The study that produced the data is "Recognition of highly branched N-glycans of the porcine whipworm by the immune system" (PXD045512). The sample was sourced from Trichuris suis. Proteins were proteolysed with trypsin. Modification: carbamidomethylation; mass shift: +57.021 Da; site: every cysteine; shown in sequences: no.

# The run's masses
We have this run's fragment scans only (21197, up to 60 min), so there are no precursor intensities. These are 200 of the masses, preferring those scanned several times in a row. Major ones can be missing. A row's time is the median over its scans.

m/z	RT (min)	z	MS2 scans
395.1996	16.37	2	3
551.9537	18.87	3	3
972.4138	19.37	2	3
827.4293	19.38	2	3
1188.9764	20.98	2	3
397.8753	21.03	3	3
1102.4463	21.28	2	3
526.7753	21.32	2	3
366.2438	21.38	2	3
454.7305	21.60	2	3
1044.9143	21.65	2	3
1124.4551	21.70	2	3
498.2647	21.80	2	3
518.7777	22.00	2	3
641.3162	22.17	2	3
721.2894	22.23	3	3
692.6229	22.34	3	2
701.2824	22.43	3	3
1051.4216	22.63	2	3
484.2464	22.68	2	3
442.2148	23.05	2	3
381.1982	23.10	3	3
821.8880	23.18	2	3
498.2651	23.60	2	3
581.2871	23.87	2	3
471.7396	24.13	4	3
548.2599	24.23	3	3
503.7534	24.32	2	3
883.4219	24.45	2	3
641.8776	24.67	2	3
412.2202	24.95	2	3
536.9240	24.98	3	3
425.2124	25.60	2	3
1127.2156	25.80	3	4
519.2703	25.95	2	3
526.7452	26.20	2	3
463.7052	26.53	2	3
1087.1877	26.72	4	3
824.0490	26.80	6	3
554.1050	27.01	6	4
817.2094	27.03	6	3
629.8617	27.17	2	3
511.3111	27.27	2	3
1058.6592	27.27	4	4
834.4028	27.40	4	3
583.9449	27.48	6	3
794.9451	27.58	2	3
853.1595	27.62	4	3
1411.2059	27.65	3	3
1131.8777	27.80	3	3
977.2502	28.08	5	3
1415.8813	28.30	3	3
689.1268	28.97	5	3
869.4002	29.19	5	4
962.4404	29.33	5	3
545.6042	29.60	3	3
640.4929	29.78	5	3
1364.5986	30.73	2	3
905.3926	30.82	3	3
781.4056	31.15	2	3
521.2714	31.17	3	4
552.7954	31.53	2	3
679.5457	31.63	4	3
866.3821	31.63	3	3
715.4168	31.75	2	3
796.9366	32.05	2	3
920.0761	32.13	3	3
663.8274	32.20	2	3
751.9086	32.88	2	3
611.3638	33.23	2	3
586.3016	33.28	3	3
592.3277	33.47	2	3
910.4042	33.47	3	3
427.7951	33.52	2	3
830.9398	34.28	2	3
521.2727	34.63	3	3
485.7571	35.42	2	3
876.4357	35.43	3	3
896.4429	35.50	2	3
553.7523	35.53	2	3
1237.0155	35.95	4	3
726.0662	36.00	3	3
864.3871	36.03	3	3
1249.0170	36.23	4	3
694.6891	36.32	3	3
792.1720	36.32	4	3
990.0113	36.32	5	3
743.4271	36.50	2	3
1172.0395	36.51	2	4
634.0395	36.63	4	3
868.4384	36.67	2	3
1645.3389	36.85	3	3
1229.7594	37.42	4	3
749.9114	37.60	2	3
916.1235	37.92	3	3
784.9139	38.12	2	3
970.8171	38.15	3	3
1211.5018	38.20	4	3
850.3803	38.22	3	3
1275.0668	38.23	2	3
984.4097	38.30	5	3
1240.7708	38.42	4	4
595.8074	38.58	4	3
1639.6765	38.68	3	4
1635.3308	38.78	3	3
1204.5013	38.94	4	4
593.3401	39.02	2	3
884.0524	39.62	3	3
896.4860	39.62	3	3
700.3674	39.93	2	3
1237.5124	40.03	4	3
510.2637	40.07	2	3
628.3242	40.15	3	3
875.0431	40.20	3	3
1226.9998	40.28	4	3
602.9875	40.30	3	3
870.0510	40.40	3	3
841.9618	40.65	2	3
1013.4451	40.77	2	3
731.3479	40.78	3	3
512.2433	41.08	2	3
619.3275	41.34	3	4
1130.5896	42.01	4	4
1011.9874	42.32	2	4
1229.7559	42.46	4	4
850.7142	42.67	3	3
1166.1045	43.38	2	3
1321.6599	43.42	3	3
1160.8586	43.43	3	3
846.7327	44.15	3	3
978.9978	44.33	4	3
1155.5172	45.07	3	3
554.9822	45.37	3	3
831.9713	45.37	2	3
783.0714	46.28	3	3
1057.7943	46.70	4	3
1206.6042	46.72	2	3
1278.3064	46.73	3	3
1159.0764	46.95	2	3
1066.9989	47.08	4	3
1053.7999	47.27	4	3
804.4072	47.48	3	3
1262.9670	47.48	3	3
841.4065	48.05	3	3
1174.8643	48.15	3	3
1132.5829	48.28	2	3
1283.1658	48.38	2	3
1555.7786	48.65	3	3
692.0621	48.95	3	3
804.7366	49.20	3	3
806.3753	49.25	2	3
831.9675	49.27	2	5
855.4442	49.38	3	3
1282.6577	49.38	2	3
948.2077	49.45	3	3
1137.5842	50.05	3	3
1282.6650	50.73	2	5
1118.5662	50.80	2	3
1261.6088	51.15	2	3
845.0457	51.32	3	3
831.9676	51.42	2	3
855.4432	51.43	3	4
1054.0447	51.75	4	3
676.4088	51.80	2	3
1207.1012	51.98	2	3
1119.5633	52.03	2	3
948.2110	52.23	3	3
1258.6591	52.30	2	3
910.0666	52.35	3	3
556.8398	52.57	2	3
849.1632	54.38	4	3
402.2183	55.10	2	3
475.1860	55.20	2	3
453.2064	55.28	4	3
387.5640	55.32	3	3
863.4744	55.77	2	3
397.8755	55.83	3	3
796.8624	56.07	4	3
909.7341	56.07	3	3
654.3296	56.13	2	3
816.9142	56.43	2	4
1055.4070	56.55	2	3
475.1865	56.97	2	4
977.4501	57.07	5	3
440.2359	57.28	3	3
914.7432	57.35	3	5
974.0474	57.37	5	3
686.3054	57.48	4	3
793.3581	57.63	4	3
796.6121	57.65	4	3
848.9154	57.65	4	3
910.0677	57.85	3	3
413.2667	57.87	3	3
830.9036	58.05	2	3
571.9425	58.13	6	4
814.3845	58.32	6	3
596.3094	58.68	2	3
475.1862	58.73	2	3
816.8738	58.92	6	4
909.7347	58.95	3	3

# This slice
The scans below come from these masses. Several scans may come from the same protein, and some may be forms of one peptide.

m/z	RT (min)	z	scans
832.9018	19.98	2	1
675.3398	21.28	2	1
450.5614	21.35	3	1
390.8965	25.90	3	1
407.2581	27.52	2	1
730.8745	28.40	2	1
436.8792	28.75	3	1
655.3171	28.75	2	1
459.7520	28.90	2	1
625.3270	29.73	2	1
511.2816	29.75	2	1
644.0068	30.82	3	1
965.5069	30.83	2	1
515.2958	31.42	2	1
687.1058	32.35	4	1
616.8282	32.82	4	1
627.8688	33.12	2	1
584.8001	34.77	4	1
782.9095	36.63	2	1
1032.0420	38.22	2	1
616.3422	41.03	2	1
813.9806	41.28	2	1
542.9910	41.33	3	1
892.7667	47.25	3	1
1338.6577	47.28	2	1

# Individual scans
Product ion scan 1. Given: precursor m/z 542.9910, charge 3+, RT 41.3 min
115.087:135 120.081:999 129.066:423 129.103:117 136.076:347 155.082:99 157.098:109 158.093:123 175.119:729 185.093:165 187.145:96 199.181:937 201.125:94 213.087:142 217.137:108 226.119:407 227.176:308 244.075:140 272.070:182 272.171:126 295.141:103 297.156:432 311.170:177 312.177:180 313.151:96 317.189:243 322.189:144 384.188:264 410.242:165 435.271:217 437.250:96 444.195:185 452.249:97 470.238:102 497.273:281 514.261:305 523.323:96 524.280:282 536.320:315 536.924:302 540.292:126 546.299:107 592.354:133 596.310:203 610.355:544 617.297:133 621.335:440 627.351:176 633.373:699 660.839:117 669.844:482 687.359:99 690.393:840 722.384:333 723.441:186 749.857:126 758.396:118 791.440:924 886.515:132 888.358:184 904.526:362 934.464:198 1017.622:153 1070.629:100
Match: LISPQALLTGPTLFR
Probability correct: 99%
Labelled peaks: y1 (175.119), y2 (322.189), y3 (435.271), y4 (536.320), y5 (633.373), y5++ (317.189), y6 (690.393), y7 (791.440), y8 (904.526), b2 (227.176), b6 (610.355), b7 (723.441), y1-NH3 (158.093), y8-H2O (886.515), y10-H2O (1070.629), a2 (199.181), internal GP (155.082), internal SP-CO (157.098), internal SP (185.093), internal IS (201.125), internal PQ (226.119), internal SPQ-H2O (295.141), internal PQA (297.156), internal SPQ (313.151), internal SPQA (384.188), internal PQAL (410.242), internal PQALL (523.323), Imm-F (120.081)
Likely co-fragmented peptide: QCFTRPDTPSYVR (3+), giving y3 (437.250), y4 (524.280), y5 (621.335), y6 (722.384), y8 (934.464)

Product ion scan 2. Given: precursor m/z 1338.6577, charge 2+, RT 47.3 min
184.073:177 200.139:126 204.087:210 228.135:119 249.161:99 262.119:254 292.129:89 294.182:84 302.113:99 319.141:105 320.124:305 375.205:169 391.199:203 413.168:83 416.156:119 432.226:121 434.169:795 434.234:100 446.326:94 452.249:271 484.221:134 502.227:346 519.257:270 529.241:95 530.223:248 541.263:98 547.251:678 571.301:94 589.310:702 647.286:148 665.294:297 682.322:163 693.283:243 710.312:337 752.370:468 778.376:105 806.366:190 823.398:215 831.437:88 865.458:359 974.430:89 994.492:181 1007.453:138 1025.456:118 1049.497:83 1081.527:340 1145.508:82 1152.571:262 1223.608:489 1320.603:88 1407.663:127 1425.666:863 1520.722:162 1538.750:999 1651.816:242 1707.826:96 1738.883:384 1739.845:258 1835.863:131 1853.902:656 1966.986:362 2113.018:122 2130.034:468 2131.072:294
Match: DGFNIYIDSILSDAASELYHGTFK
Probability correct: 90%
Labelled peaks: y2 (294.182), y4 (452.249), y5 (589.310), y6 (752.370), y7 (865.458), y8 (994.492), y9 (1081.527), y10 (1152.571), y11 (1223.608), y13 (1425.666), y14 (1538.750), y15 (1651.816), y16 (1738.883), y17 (1853.902), y18 (1966.986), y19 (2130.034), b3 (320.124), b4 (434.169), b5 (547.251), b6 (710.312), b7 (823.398), b9 (1025.456), y4-H2O (434.234), y5-H2O (571.301), y12-H2O (1320.603), y13-H2O (1407.663), y14-H2O (1520.722), y17-H2O (1835.863), y19-NH3 (2113.018), b3-H2O (302.113), b4-H2O (416.156), b5-H2O (529.241), b5-NH3 (530.223), b6-NH3 (693.283), b7-NH3 (806.366), b9-H2O (1007.453), a3 (292.129), a5 (519.257), a6 (682.322), internal NI-CO (200.139), internal NI (228.135), internal FN (262.119), internal GFN (319.141), internal FNI (375.205), internal NIY (391.199), internal GFNI (432.226)

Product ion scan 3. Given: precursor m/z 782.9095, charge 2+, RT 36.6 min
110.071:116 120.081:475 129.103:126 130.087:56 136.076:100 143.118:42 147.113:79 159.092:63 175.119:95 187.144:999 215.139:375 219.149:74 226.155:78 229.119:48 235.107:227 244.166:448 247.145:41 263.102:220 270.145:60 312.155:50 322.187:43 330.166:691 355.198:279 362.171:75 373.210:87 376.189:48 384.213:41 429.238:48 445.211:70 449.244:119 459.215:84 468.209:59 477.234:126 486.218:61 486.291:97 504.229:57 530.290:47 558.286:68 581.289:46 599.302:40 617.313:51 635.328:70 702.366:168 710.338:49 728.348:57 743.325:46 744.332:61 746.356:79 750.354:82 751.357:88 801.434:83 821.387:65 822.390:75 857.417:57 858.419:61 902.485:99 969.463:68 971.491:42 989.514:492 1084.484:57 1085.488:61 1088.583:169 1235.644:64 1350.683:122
Match: TLDFVSTVSEIEPK
Probability correct: 99%
Labelled peaks: y1 (147.113), y2 (244.166), y3 (373.210), y4 (486.291), y6 (702.366), y7 (801.434), y8 (902.485), y9 (989.514), y10 (1088.583), y11 (1235.644), y12 (1350.683), b2 (215.139), b3 (330.166), b4 (477.234), y1-H2O (129.103), y1-NH3 (130.087), y2-H2O (226.155), y3-H2O (355.198), b3-H2O (312.155), b5-H2O (558.286), a2 (187.144), internal FV-CO (219.149), internal LD (229.119), internal DF-CO (235.107), internal FV (247.145), internal DF (263.102), internal DFV (362.171), internal LDF (376.189), Imm-F (120.081)

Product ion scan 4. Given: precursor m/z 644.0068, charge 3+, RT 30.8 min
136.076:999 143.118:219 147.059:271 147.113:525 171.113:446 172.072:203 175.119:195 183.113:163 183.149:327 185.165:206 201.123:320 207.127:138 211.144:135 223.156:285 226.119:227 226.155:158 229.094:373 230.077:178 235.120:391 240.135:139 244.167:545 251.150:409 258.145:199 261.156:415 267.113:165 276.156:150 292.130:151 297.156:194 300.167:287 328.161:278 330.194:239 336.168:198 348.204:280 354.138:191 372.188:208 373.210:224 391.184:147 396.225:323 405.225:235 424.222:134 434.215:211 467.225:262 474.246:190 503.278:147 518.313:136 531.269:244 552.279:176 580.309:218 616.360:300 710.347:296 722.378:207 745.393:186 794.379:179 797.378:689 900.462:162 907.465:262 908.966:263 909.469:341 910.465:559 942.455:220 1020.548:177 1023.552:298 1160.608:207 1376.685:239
Match: IGGNVLSEHLLSGTYQNK
Probability correct: 99%
Labelled peaks: y1 (147.113), y2 (261.156), y4 (552.279), y6 (710.347), y7 (797.378), y8 (910.465), y9 (1023.552), y10 (1160.608), y12 (1376.685), y13++ (745.393), y17++ (908.966), b2 (171.113), b9 (907.465), b10 (1020.548), y3-NH3 (372.188), y9-H2O++ (503.278), b5-NH3 (424.222), a2 (143.118), internal GGN (229.094), internal LSG-H2O (240.135), internal LSG (258.145), internal GGNV (328.161), internal SEH (354.138), internal LSEH (467.225), Imm-Y (136.076), y17++ M+1 (909.469)

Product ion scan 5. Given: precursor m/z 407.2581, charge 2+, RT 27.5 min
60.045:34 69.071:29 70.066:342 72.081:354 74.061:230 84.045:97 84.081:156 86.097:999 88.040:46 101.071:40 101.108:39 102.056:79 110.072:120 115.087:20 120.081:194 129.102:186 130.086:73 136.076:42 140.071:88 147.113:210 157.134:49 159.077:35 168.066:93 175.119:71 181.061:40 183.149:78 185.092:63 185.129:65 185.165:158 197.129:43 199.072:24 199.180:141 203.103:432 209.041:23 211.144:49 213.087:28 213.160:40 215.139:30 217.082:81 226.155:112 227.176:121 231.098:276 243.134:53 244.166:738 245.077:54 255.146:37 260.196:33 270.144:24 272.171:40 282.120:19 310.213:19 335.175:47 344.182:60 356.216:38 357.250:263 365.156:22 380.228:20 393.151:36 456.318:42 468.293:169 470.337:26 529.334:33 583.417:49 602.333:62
Match: TELIIPK
Probability correct: 99%
Labelled peaks: y1 (147.113), y2 (244.166), y3 (357.250), y4 (470.337), y5 (583.417), b2 (231.098), b3 (344.182), y1-H2O (129.102), y1-NH3 (130.086), y2-H2O (226.155), b2-H2O (213.087), a1 (74.061), a2 (203.103), internal IP-CO (183.149), internal LI-CO (199.180), internal IP (211.144), internal EL-CO (215.139), internal LI (227.176), internal EL (243.134), internal ELI (356.216), Imm-P (70.066), Imm-E-H2O (84.045), Imm-K-NH3 (84.081), Imm-L/I (86.097), Imm-K (101.108), Imm-E (102.056)

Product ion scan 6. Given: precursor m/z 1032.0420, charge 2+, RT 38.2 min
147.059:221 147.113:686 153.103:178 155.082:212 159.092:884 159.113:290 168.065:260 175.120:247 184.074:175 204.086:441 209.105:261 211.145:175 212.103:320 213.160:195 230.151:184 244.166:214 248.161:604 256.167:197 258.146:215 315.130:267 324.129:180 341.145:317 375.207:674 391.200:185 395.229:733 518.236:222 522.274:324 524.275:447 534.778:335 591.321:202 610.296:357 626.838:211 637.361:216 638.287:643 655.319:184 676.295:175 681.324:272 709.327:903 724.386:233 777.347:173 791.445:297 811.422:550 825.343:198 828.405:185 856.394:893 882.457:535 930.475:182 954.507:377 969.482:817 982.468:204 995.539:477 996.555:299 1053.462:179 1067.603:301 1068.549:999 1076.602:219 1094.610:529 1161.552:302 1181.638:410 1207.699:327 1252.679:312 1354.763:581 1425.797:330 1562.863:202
Match: SVQGEHAFIVLASSLEFTK
Probability correct: 99%
Labelled peaks: y1 (147.113), y2 (248.161), y3 (395.229), y4 (524.275), y5 (637.361), y6 (724.386), y7 (811.422), y8 (882.457), y9 (995.539), y10 (1094.610), y11 (1207.699), y12 (1354.763), y13 (1425.797), y14 (1562.863), b6 (638.287), b7 (709.327), b8 (856.394), b9 (969.482), b10 (1068.549), b10++ (534.778), b11 (1181.638), b11++ (591.321), b12 (1252.679), b12++ (626.838), y2-H2O (230.151), y10-H2O (1076.602), y17-NH3++ (930.475), a2 (159.113), a6 (610.296), a8 (828.405), internal HA (209.105), internal IV (213.160), internal QGE (315.130), internal GEH (324.129)

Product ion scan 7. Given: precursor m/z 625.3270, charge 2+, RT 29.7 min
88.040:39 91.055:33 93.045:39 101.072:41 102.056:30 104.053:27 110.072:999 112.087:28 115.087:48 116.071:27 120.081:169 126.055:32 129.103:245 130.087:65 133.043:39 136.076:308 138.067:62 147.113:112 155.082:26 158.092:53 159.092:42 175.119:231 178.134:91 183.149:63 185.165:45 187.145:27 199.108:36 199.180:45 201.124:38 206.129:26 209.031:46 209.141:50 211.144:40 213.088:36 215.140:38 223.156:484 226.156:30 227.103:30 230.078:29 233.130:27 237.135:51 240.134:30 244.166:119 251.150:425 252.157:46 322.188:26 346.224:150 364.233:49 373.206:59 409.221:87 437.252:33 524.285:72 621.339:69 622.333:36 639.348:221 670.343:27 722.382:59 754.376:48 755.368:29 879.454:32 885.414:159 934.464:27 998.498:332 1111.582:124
Match: HLIMDYSLTR selected as M+1
Probability correct: 99%
Labelled peaks: y1 (175.119), y5 (639.348), y6 (754.376), y7 (885.414), y8 (998.498), y9 (1111.582), b2 (251.150), b3 (364.233), y1-NH3 (158.092), y5-H2O (621.339), b3-H2O (346.224), a2 (223.156), internal LT-CO (187.145), internal SL (201.124), internal LT (215.140), Imm-D (88.040), Imm-M (104.053), Imm-H (110.072), Imm-R-NH3 (112.087), Imm-Y (136.076)

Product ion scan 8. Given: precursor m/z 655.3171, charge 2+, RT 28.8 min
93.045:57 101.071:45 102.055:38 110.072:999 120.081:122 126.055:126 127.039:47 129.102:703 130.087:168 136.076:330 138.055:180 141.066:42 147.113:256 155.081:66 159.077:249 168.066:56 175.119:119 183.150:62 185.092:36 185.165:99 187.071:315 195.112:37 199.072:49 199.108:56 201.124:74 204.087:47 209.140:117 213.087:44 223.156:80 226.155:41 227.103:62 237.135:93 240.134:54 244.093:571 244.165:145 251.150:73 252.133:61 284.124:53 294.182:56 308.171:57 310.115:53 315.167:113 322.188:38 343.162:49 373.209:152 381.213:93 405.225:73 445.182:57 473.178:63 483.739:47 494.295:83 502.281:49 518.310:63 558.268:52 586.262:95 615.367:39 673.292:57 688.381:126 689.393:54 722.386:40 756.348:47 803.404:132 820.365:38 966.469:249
Match: DAGVYDGHLSFK selected as M+1
Probability correct: 99%
Labelled peaks: y1 (147.113), y2 (294.182), y3 (381.213), y4 (494.295), y6 (688.381), y7 (803.404), y8 (966.469), y8++ (483.739), b2 (187.071), b3 (244.093), b4 (343.162), y1-H2O (129.102), y1-NH3 (130.087), a2 (159.077), a4 (315.167), internal LS (201.124), internal HL-CO (223.156), internal HL (251.150), internal GHL (308.171), internal DGH (310.115), internal YDGH (473.178), Imm-H (110.072), Imm-F (120.081), Imm-Y (136.076)

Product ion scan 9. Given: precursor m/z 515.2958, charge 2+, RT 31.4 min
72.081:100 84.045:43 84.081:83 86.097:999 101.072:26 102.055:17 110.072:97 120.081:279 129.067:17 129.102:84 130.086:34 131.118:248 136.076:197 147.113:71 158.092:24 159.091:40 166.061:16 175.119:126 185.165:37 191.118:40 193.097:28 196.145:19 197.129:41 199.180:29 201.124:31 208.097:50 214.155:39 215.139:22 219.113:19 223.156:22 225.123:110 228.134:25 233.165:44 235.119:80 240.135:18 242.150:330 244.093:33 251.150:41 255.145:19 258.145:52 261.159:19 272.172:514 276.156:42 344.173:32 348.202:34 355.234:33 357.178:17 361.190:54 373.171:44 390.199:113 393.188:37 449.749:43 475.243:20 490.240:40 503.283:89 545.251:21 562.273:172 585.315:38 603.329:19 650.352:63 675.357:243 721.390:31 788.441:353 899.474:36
Match: LQIISNWR
Probability correct: 99%
Labelled peaks: y1 (175.119), y3 (475.243), y4 (562.273), y5 (675.357), y6 (788.441), b2 (242.150), b3 (355.234), y1-NH3 (158.092), y2-NH3 (344.173), y4-NH3 (545.251), y7-NH3 (899.474), y7-H2O++ (449.749), b2-NH3 (225.123), a2 (214.155), internal IS (201.124), Imm-Q-NH3 (84.045), Imm-L/I (86.097), Imm-Q (101.072), Imm-W (159.091)

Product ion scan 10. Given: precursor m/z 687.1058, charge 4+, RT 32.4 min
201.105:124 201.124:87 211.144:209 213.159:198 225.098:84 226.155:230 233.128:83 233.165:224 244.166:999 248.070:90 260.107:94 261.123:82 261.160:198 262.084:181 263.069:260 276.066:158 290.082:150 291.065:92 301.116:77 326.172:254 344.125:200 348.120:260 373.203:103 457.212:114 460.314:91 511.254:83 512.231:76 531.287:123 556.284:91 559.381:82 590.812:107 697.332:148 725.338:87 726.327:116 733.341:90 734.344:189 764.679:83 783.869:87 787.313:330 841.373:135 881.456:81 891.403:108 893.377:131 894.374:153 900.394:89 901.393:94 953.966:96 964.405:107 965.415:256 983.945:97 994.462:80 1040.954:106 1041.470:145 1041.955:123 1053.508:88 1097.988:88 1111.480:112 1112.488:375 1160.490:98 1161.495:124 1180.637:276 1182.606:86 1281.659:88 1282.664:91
Match: VGKPMDLVVDSHWTPTDNGHVSILK
Probability correct: 60%
Labelled peaks: y4 (460.314), y5 (559.381), y11 (1180.637), y11++ (590.812), y12 (1281.659), y21++ (1182.606), y12 M+1 (1282.664)

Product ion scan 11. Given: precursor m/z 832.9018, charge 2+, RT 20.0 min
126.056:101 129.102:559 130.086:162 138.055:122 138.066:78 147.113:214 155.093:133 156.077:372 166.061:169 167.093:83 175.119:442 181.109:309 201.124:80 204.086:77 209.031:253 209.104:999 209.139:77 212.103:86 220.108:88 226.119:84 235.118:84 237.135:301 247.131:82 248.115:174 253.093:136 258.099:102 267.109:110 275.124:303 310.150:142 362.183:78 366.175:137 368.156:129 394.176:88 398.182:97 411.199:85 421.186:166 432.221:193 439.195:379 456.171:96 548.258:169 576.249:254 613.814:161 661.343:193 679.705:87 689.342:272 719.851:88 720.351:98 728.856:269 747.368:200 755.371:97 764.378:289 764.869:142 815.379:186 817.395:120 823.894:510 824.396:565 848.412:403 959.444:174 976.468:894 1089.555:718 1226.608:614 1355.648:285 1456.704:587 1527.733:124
Match: HATEHIQTSVEQER
Probability correct: 99%
Labelled peaks: y1 (175.119), y3 (432.221), y6 (747.368), y7 (848.412), y8 (976.468), y9 (1089.555), y10 (1226.608), y10++ (613.814), y11 (1355.648), y12 (1456.704), y12++ (728.856), y13 (1527.733), y13++ (764.378), b2 (209.104), b3 (310.150), b4 (439.195), b5 (576.249), b6 (689.342), b7 (817.395), y8-NH3 (959.444), y12-H2O++ (719.851), y12-NH3++ (720.351), y13-H2O++ (755.371), b4-H2O (421.186), a2 (181.109), a4 (411.199), a5 (548.258), a6 (661.343), precursor-H2O++ (823.894), precursor-NH3++ (824.396), internal EH (267.109), internal TEH (368.156)

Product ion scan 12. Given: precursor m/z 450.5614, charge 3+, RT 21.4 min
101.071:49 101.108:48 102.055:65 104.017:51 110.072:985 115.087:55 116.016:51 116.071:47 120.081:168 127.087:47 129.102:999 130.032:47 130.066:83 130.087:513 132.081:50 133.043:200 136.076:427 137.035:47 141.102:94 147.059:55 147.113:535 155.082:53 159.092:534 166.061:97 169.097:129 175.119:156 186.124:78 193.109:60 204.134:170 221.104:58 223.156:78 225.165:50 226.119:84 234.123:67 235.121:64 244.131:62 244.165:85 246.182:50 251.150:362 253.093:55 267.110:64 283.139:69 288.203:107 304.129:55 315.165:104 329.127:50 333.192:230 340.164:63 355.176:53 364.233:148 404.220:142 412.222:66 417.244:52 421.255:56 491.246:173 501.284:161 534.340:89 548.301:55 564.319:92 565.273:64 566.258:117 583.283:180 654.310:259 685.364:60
Match: KDPANGIYSAEGK
Probability correct: 99%
Labelled peaks: y1 (147.113), y2 (204.134), y5 (491.246), y6 (654.310), b2 (244.131), b4 (412.222), b6 (583.283), y1-H2O (129.102), y1-NH3 (130.087), y2-H2O (186.124), y3-H2O (315.165), b2-H2O (226.119), b6-H2O (565.273), b6-NH3 (566.258), b6-H2O++ (283.139), a1 (101.108), internal PANG (340.164), Imm-E (102.055), Imm-Y (136.076)

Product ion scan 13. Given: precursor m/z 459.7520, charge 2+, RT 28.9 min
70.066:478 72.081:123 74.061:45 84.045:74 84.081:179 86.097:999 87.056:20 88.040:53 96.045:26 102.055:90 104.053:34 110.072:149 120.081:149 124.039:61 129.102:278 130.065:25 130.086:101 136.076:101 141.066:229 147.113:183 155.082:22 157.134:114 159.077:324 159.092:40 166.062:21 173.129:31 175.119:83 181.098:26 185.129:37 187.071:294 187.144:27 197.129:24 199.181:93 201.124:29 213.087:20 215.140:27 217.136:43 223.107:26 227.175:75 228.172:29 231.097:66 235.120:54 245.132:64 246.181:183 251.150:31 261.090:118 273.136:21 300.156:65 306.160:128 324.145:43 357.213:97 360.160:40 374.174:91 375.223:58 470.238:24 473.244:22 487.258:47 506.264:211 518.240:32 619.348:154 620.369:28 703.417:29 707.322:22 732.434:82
Match: GELLMEVK
Probability correct: 99%
Labelled peaks: y1 (147.113), y2 (246.181), y3 (375.223), y4 (506.264), y5 (619.348), y6 (732.434), b2 (187.071), b3 (300.156), y1-H2O (129.102), y1-NH3 (130.086), y2-H2O (228.172), y3-H2O (357.213), a2 (159.077), internal LL-CO (199.181), internal LM-CO (217.136), internal LL (227.175), internal LM (245.132), internal ME (261.090), internal MEV (360.160), internal LME (374.174), internal LMEV (473.244), internal ELLM (487.258), Imm-V (72.081), Imm-E-H2O (84.045), Imm-K-NH3 (84.081), Imm-L/I (86.097), Imm-E (102.055), Imm-M (104.053)

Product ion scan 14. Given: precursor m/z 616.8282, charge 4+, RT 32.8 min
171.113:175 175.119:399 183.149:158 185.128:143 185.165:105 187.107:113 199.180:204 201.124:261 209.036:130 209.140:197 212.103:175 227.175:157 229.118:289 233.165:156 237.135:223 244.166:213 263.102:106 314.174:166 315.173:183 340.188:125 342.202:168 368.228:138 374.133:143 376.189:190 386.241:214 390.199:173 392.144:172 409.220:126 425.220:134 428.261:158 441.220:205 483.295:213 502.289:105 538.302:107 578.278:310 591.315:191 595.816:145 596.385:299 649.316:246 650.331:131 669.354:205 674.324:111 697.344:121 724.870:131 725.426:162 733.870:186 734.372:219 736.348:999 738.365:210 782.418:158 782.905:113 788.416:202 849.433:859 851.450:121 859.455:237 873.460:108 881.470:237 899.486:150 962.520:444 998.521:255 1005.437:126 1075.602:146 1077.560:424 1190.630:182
Match: KVASPLESSVEFDLLISAHHER
Probability correct: 99%
Labelled peaks: y1 (175.119), y3 (441.220), y4 (578.278), y5 (649.316), y6 (736.348), y7 (849.433), y7++ (425.220), y8 (962.520), y9 (1075.602), y9++ (538.302), y10 (1190.630), y10++ (595.816), y11++ (669.354), y12++ (733.870), b4 (386.241), b5 (483.295), b6 (596.385), b7 (725.426), b9 (899.486), y12-H2O++ (724.870), b4-H2O (368.228), b9-H2O (881.470), internal VA (171.113), internal SV (187.107), internal LL-CO (199.180), internal IS (201.124), internal LL (227.175), internal VE (229.118), internal FD (263.102), internal PLE (340.188), internal DLL (342.202), internal EFD-H2O (374.133), internal VEF (376.189), internal EFD (392.144), internal ISAH (409.220), y12++ M+1 (734.372)

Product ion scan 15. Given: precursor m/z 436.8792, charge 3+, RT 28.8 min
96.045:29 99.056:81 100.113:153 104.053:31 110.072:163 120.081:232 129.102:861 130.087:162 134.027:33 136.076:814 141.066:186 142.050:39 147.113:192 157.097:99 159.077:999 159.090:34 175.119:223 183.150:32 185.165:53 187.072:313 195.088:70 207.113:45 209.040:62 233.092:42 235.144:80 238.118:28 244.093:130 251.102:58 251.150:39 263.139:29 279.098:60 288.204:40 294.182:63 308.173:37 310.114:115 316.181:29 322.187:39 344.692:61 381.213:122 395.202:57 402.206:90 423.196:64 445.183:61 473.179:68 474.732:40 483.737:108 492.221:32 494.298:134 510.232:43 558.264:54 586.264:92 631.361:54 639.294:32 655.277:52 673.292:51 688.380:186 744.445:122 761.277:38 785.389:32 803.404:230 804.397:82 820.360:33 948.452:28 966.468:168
Match: DAGVYDGHLSFK
Probability correct: 99%
Labelled peaks: y1 (147.113), y2 (294.182), y3 (381.213), y4 (494.298), y5 (631.361), y5++ (316.181), y6 (688.380), y6++ (344.692), y7 (803.404), y7++ (402.206), y8 (966.468), y8++ (483.737), b2 (187.072), b3 (244.093), y1-H2O (129.102), y1-NH3 (130.087), y7-H2O (785.389), y8-H2O (948.452), y8-H2O++ (474.732), a2 (159.077), internal GV (157.097), internal GH (195.088), internal VY-CO (235.144), internal YD-CO (251.102), internal HL (251.150), internal VY (263.139), internal YD (279.098), internal GHL (308.173), internal DGH (310.114), internal GHLS (395.202), internal DGHL (423.196), internal YDGH (473.179), Imm-H (110.072), Imm-F (120.081), Imm-Y (136.076)

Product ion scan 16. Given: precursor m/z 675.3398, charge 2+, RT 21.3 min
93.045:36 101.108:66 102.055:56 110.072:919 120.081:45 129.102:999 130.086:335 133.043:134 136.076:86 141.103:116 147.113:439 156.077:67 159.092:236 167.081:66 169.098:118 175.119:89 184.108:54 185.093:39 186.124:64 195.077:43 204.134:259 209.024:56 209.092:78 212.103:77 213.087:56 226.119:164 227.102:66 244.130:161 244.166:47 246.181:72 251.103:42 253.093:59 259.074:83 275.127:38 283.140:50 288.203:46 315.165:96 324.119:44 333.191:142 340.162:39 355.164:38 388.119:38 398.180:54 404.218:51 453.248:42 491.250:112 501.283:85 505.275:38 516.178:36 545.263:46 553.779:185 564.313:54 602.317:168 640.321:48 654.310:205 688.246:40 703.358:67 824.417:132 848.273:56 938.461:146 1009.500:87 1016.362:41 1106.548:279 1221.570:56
Same neutral mass as scan 12, at another charge and at about the same time. Recurring here: scan 12's b2, y1, y2, y5 and y6.
Match: KDPANGIYSAEGK
Probability correct: 99%
Labelled peaks: y1 (147.113), y2 (204.134), y4 (404.218), y5 (491.250), y6 (654.310), y8 (824.417), y9 (938.461), y10 (1009.500), y11 (1106.548), y11++ (553.779), y12 (1221.570), b2 (244.130), y1-H2O (129.102), y1-NH3 (130.086), y2-H2O (186.124), y3-H2O (315.165), y11-NH3++ (545.263), b2-H2O (226.119), b2-NH3 (227.102), b6-H2O++ (283.140), a1 (101.108), internal PANG (340.162), internal PANGI (453.248), Imm-E (102.055), Imm-Y (136.076)

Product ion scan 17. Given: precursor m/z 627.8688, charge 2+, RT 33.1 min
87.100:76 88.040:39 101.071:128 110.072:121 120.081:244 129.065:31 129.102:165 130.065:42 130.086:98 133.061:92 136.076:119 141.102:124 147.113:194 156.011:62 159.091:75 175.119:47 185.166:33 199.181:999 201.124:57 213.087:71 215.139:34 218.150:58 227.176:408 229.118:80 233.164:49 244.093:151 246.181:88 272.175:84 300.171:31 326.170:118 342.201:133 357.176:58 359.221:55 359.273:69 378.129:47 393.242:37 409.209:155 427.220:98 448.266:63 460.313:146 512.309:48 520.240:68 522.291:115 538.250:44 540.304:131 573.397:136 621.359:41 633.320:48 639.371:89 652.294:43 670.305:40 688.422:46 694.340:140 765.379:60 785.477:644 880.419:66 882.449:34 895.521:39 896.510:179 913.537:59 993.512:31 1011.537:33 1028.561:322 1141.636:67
Match: ILDQPDLTLVK
Probability correct: 99%
Labelled peaks: y1 (147.113), y2 (246.181), y4 (460.313), y5 (573.397), y6 (688.422), y7 (785.477), y7++ (393.242), y8 (913.537), y9 (1028.561), y10 (1141.636), b2 (227.176), b3 (342.201), y1-H2O (129.102), y1-NH3 (130.086), y8-H2O (895.521), y8-NH3 (896.510), y8-H2O++ (448.266), y9-NH3 (1011.537), a2 (199.181), internal LD-CO (201.124), internal PD (213.087), internal LT (215.139), internal LD (229.118), internal DQ (244.093), internal PDL (326.170), internal LDQ (357.176), internal PDLT (427.220), internal PDLTL (540.304), internal PDLTLV (639.371), Imm-D (88.040), Imm-Q (101.071)

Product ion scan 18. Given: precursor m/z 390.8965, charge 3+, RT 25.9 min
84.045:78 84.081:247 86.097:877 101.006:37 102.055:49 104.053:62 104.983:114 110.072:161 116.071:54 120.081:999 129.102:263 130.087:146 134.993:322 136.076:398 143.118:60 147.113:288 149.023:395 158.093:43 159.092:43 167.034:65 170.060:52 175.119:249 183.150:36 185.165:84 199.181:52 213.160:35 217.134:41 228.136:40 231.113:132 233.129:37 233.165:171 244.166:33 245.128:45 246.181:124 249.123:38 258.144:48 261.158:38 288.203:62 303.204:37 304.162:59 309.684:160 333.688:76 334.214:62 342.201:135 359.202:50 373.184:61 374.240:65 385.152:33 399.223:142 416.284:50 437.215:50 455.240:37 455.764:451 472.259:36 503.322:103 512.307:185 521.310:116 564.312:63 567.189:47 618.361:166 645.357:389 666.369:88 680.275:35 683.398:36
Match: FLINPARPSR
Probability correct: 95%
Labelled peaks: y1 (175.119), y3 (359.202), y6 (683.398), y6++ (342.201), y7++ (399.223), y8++ (455.764), y9++ (512.307), b2 (261.158), b3 (374.240), y1-NH3 (158.093), y2-NH3 (245.128), y6-NH3 (666.369), y6-NH3++ (333.688), a2 (233.165), internal IN (228.136), Imm-L/I (86.097), Imm-F (120.081)

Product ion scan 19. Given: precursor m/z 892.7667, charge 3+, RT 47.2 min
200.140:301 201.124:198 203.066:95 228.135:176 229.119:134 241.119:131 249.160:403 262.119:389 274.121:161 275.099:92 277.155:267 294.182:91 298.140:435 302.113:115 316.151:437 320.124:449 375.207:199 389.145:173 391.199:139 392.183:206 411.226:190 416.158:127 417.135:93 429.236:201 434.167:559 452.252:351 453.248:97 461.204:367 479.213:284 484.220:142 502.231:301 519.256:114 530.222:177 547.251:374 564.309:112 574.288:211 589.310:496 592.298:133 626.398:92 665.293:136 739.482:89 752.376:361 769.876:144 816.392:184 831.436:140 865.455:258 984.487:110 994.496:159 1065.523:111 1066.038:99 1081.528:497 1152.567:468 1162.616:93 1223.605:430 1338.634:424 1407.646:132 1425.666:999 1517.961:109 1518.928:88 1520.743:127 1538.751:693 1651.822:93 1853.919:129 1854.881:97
Same neutral mass as scan 2, at another charge and at about the same time. Shared peaks include scan 2's y7, y8, y9, y10, y11, y13, y14 and y15.
Match: DGFNIYIDSILSDAASELYHGTFK
Probability correct: 99%
Labelled peaks: y2 (294.182), y4 (452.252), y5 (589.310), y6 (752.376), y7 (865.455), y8 (994.496), y9 (1081.528), y10 (1152.567), y11 (1223.605), y13 (1425.666), y14 (1538.751), y14++ (769.876), y15 (1651.822), y19++ (1065.523), b3 (320.124), b4 (434.167), b5 (547.251), y2-NH3 (277.155), y13-H2O (1407.646), y14-H2O (1520.743), b3-H2O (302.113), b4-H2O (416.158), b4-NH3 (417.135), b5-NH3 (530.222), a5 (519.256), internal NI-CO (200.140), internal SI (201.124), internal DS (203.066), internal NI (228.135), internal ID (229.119), internal FN (262.119), internal IDS-H2O (298.140), internal IDS (316.151), internal NIY (391.199), internal YID (392.183), internal IDSI (429.236), internal YIDS (479.213)

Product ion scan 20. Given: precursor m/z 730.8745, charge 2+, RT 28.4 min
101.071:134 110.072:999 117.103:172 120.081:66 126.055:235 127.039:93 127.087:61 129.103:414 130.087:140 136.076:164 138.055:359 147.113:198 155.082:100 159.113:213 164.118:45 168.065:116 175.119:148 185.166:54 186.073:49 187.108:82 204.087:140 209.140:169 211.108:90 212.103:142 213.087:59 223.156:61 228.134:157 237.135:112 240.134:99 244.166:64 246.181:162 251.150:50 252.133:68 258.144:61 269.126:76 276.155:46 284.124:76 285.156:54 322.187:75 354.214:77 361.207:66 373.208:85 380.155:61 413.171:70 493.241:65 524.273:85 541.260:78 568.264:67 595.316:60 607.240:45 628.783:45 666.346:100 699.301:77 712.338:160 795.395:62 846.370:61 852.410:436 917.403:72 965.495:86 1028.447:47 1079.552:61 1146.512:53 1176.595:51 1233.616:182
Match: VQGPNIGEAAYDVK
Probability correct: 99%
Labelled peaks: y1 (147.113), y2 (246.181), y3 (361.207), y4 (524.273), y5 (595.316), y8 (852.410), y9 (965.495), y10 (1079.552), y11 (1176.595), y12 (1233.616), b2 (228.134), b3 (285.156), b8 (795.395), y1-H2O (129.103), y1-NH3 (130.087), b2-NH3 (211.108), internal GPN (269.126), Imm-Q (101.071), Imm-Y (136.076)

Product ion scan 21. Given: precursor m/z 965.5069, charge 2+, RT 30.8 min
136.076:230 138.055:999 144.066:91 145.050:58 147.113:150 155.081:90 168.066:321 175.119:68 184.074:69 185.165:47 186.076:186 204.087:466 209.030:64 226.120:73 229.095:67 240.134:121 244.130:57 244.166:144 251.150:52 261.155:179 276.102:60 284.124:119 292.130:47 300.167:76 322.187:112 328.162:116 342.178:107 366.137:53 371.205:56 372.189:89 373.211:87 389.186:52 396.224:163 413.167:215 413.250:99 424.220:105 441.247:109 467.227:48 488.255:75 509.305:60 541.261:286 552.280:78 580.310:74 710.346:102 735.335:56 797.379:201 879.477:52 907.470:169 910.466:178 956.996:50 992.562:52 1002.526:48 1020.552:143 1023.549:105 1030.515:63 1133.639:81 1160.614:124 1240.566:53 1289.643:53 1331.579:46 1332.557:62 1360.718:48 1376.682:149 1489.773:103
Same neutral mass as scan 4, at another charge and at about the same time. The peaks in common include scan 4's y2, y4, y6, y7, y8, y9, y10 and y12.
Match: IGGNVLSEHLLSGTYQNK
Probability correct: 99%
Labelled peaks: y1 (147.113), y2 (261.155), y4 (552.280), y6 (710.346), y7 (797.379), y8 (910.466), y9 (1023.549), y10 (1160.614), y11 (1289.643), y12 (1376.682), y13 (1489.773), b4 (342.178), b5 (441.247), b9 (907.470), b10 (1020.552), b11 (1133.639), y2-NH3 (244.130), y3-H2O (371.205), y3-NH3 (372.189), b5-NH3 (424.220), b10-H2O (1002.526), b14-H2O (1360.718), a5 (413.250), a9 (879.477), a10 (992.562), precursor-NH3++ (956.996), internal GGN (229.095), internal GGNV (328.162), internal LSEH (467.227), Imm-Y (136.076)

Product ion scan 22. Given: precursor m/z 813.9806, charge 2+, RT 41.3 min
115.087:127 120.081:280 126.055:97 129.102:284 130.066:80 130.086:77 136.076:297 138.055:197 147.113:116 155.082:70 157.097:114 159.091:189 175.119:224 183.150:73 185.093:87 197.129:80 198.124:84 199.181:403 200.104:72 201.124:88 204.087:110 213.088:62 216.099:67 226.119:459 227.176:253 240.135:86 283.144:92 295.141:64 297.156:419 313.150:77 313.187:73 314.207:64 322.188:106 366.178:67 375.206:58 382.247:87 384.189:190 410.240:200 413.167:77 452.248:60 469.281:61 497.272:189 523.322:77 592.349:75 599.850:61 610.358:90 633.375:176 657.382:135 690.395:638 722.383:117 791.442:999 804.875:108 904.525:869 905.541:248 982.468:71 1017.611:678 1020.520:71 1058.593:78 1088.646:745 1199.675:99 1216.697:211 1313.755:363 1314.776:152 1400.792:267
The same neutral mass as scan 1, in a different charge state and at about the same time. The peaks in common include that scan's b2, b6, y1, y2, y5, y6, y7 and y8.
Match: LISPQALLTGPTLFR
Probability correct: 99%
Labelled peaks: y1 (175.119), y2 (322.188), y5 (633.375), y6 (690.395), y7 (791.442), y8 (904.525), y9 (1017.611), y10 (1088.646), y11 (1216.697), y12 (1313.755), y12++ (657.382), y13 (1400.792), b2 (227.176), b3 (314.207), b6 (610.358), y11-NH3 (1199.675), y11-H2O++ (599.850), b6-H2O (592.349), a2 (199.181), internal GP (155.082), internal SP-CO (157.097), internal SP (185.093), internal PQ-CO (198.124), internal QA (200.104), internal IS (201.124), internal PQ (226.119), internal SPQ-H2O (295.141), internal PQA (297.156), internal SPQ (313.150), internal QAL (313.187), internal SPQA (384.189), internal PQAL (410.240), internal PQALL (523.322), Imm-F (120.081)

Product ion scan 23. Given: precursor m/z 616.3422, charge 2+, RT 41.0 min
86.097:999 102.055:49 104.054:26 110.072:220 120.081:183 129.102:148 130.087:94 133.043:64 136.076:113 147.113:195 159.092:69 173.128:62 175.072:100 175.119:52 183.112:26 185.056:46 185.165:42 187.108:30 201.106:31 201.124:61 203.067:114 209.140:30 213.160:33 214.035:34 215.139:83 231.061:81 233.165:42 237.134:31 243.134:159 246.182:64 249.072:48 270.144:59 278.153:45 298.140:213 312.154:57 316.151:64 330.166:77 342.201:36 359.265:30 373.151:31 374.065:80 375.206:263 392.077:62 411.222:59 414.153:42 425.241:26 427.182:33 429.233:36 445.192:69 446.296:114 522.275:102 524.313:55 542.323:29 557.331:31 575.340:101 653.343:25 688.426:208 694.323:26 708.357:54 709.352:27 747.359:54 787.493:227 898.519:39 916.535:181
Match: DSLEVLESLVK
Probability correct: 99%
Labelled peaks: y1 (147.113), y2 (246.182), y3 (359.265), y4 (446.296), y5 (575.340), y6 (688.426), y7 (787.493), y8 (916.535), b2 (203.067), b3 (316.151), b4 (445.192), y1-H2O (129.102), y1-NH3 (130.087), y5-H2O (557.331), y8-H2O (898.519), b2-H2O (185.056), b3-H2O (298.140), b4-H2O (427.182), a2 (175.072), internal SL-CO (173.128), internal SL-H2O (183.112), internal VL-CO (185.165), internal SL (201.124), internal VL (213.160), internal LE-CO (215.139), internal LE (243.134), internal SLE-H2O (312.154), internal SLE (330.166), internal LEV (342.201), internal SLEV (429.233), Imm-L/I (86.097), Imm-E (102.055)

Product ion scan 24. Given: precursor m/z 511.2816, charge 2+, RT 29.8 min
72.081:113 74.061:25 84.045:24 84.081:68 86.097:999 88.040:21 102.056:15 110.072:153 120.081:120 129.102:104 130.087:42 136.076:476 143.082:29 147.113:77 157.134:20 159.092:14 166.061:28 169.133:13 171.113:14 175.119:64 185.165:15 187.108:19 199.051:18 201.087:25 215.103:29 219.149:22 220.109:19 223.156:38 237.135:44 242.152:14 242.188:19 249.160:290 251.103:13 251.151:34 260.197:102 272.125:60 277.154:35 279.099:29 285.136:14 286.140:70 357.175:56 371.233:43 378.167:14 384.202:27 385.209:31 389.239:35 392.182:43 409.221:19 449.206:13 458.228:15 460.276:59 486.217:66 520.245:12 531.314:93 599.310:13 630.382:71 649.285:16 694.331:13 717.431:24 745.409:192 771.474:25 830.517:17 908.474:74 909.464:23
Match: IYDVAAELK
Probability correct: 99%
Labelled peaks: y1 (147.113), y2 (260.197), y3 (389.239), y4 (460.276), y5 (531.314), y6 (630.382), y7 (745.409), y8 (908.474), b2 (277.154), b3 (392.182), y1-H2O (129.102), y1-NH3 (130.087), y2-H2O (242.188), y3-H2O (371.233), a2 (249.160), internal AA (143.082), internal VA (171.113), internal DV-CO (187.108), internal AE (201.087), internal DV (215.103), internal VAA (242.152), internal YD-CO (251.103), internal AAE (272.125), internal YD (279.099), internal DVA (286.140), internal DVAA (357.175), internal YDV (378.167), internal AAEL (385.209), internal YDVA (449.206), Imm-V (72.081), Imm-E-H2O (84.045), Imm-K-NH3 (84.081), Imm-L/I (86.097), Imm-D (88.040), Imm-E (102.056), Imm-Y (136.076)

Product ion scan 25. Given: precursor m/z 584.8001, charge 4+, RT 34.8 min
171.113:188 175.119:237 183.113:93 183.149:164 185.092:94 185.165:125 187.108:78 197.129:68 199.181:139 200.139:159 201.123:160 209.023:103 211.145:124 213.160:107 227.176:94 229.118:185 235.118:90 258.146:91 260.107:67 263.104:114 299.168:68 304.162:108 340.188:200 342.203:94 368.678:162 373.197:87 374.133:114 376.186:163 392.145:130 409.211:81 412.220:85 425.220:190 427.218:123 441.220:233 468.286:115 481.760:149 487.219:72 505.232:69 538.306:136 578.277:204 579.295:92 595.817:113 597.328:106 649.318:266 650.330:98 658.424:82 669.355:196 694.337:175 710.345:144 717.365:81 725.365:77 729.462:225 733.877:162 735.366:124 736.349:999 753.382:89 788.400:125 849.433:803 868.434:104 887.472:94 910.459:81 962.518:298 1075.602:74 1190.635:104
Relative to scan 14, this peptide measures about 128.11 Da lighter. Recurring here: scan 14's y7++, y8, y9, y9++, y10, y10++, y11++ and y12++.
Match: VASPLESSVEFDLLISAHHER
Probability correct: 99%
Labelled peaks: y1 (175.119), y2 (304.162), y3 (441.220), y4 (578.277), y5 (649.318), y6 (736.349), y6++ (368.678), y7 (849.433), y7++ (425.220), y8 (962.518), y8++ (481.760), y9 (1075.602), y9++ (538.306), y10 (1190.635), y10++ (595.817), y11++ (669.355), y12++ (733.877), b2 (171.113), b3 (258.146), b5 (468.286), b6 (597.328), y12-NH3++ (725.365), b8-H2O (753.382), internal IS-H2O (183.113), internal PL-CO (183.149), internal SP (185.092), internal SV (187.108), internal LL-CO (199.181), internal IS (201.123), internal PL (211.145), internal LL (227.176), internal VE (229.118), internal FD (263.104), internal PLE (340.188), internal DLL (342.203), internal EFD-H2O (374.133), internal VEF (376.186), internal EFD (392.145), internal SPLE (427.218), internal EFDL (505.232)

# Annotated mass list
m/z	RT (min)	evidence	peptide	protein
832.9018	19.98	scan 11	HATEHIQTSVEQER	Vitellogenin domain-containing protein (A0A085NKW0)
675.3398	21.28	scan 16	KDPANGIYSAEGK	Vitellogenin domain-containing protein (A0A085NKW0)
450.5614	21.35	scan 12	KDPANGIYSAEGK	Vitellogenin domain-containing protein (A0A085NKW0)
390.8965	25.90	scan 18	FLINPARPSR	Vitellogenin domain-containing protein (A0A085NKW0)
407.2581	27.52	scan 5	TELIIPK	Vitellogenin domain-containing protein (A0A085NKW0)
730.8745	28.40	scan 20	VQGPNIGEAAYDVK	Vitellogenin domain-containing protein (A0A085NKW0)
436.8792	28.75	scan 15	DAGVYDGHLSFK	Vitellogenin domain-containing protein (A0A085NKW0)
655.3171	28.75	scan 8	DAGVYDGHLSFK selected as M+1	Vitellogenin domain-containing protein (A0A085NKW0)
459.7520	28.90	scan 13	GELLMEVK	Vitellogenin domain-containing protein (A0A085NKW0)
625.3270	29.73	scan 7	HLIMDYSLTR selected as M+1	Vitellogenin domain-containing protein (A0A085NKW0)
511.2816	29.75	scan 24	IYDVAAELK	Vitellogenin domain-containing protein (A0A085NKW0)
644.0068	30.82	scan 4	IGGNVLSEHLLSGTYQNK	Vitellogenin domain-containing protein (A0A085NKW0)
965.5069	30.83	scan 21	IGGNVLSEHLLSGTYQNK	Vitellogenin domain-containing protein (A0A085NKW0)
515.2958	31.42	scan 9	LQIISNWR	Vitellogenin domain-containing protein (A0A085NKW0)
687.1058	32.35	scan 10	VGKPMDLVVDSHWTPTDNGHVSILK (uncertain)	Vitellogenin domain-containing protein (A0A085NKW0), if the peptide is right
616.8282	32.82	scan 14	KVASPLESSVEFDLLISAHHER	Vitellogenin domain-containing protein (A0A085NKW0)
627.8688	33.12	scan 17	ILDQPDLTLVK	Vitellogenin domain-containing protein (A0A085NKW0)
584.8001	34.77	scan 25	VASPLESSVEFDLLISAHHER	Vitellogenin domain-containing protein (A0A085NKW0)
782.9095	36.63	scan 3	TLDFVSTVSEIEPK	Vitellogenin domain-containing protein (A0A085NKW0)
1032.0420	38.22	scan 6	SVQGEHAFIVLASSLEFTK	Vitellogenin domain-containing protein (A0A085NKW0)
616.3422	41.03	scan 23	DSLEVLESLVK	Vitellogenin domain-containing protein (A0A085NKW0)
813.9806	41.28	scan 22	LISPQALLTGPTLFR	Vitellogenin domain-containing protein (A0A085NKW0)
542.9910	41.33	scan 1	LISPQALLTGPTLFR	Vitellogenin domain-containing protein (A0A085NKW0)
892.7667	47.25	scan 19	DGFNIYIDSILSDAASELYHGTFK	Vitellogenin domain-containing protein (A0A085NKW0)
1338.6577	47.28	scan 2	DGFNIYIDSILSDAASELYHGTFK	Vitellogenin domain-containing protein (A0A085NKW0)

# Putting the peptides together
- Scans 1, 2, 3, 4, 5, 6, 7, 8, 9, 11, 12, 13, 14, 15, 16, 17, 18, 19, 20, 21, 22, 23, 24 and 25: 19 peptides of Vitellogenin domain-containing protein (M514_02266, A0A085NKW0). These scans cover residues 943-957, 1004-1011, 1053-1074, 1166-1184, 1224-1254, 1265-1278, 1301-1323, 1356-1366, 1371-1394, 1399-1410, 1448-1454, 1465-1472, 1477-1486, 1981-1990, 2915-2928 and 2982-2992 of its 3254 residues. Scan 10 may belong here too.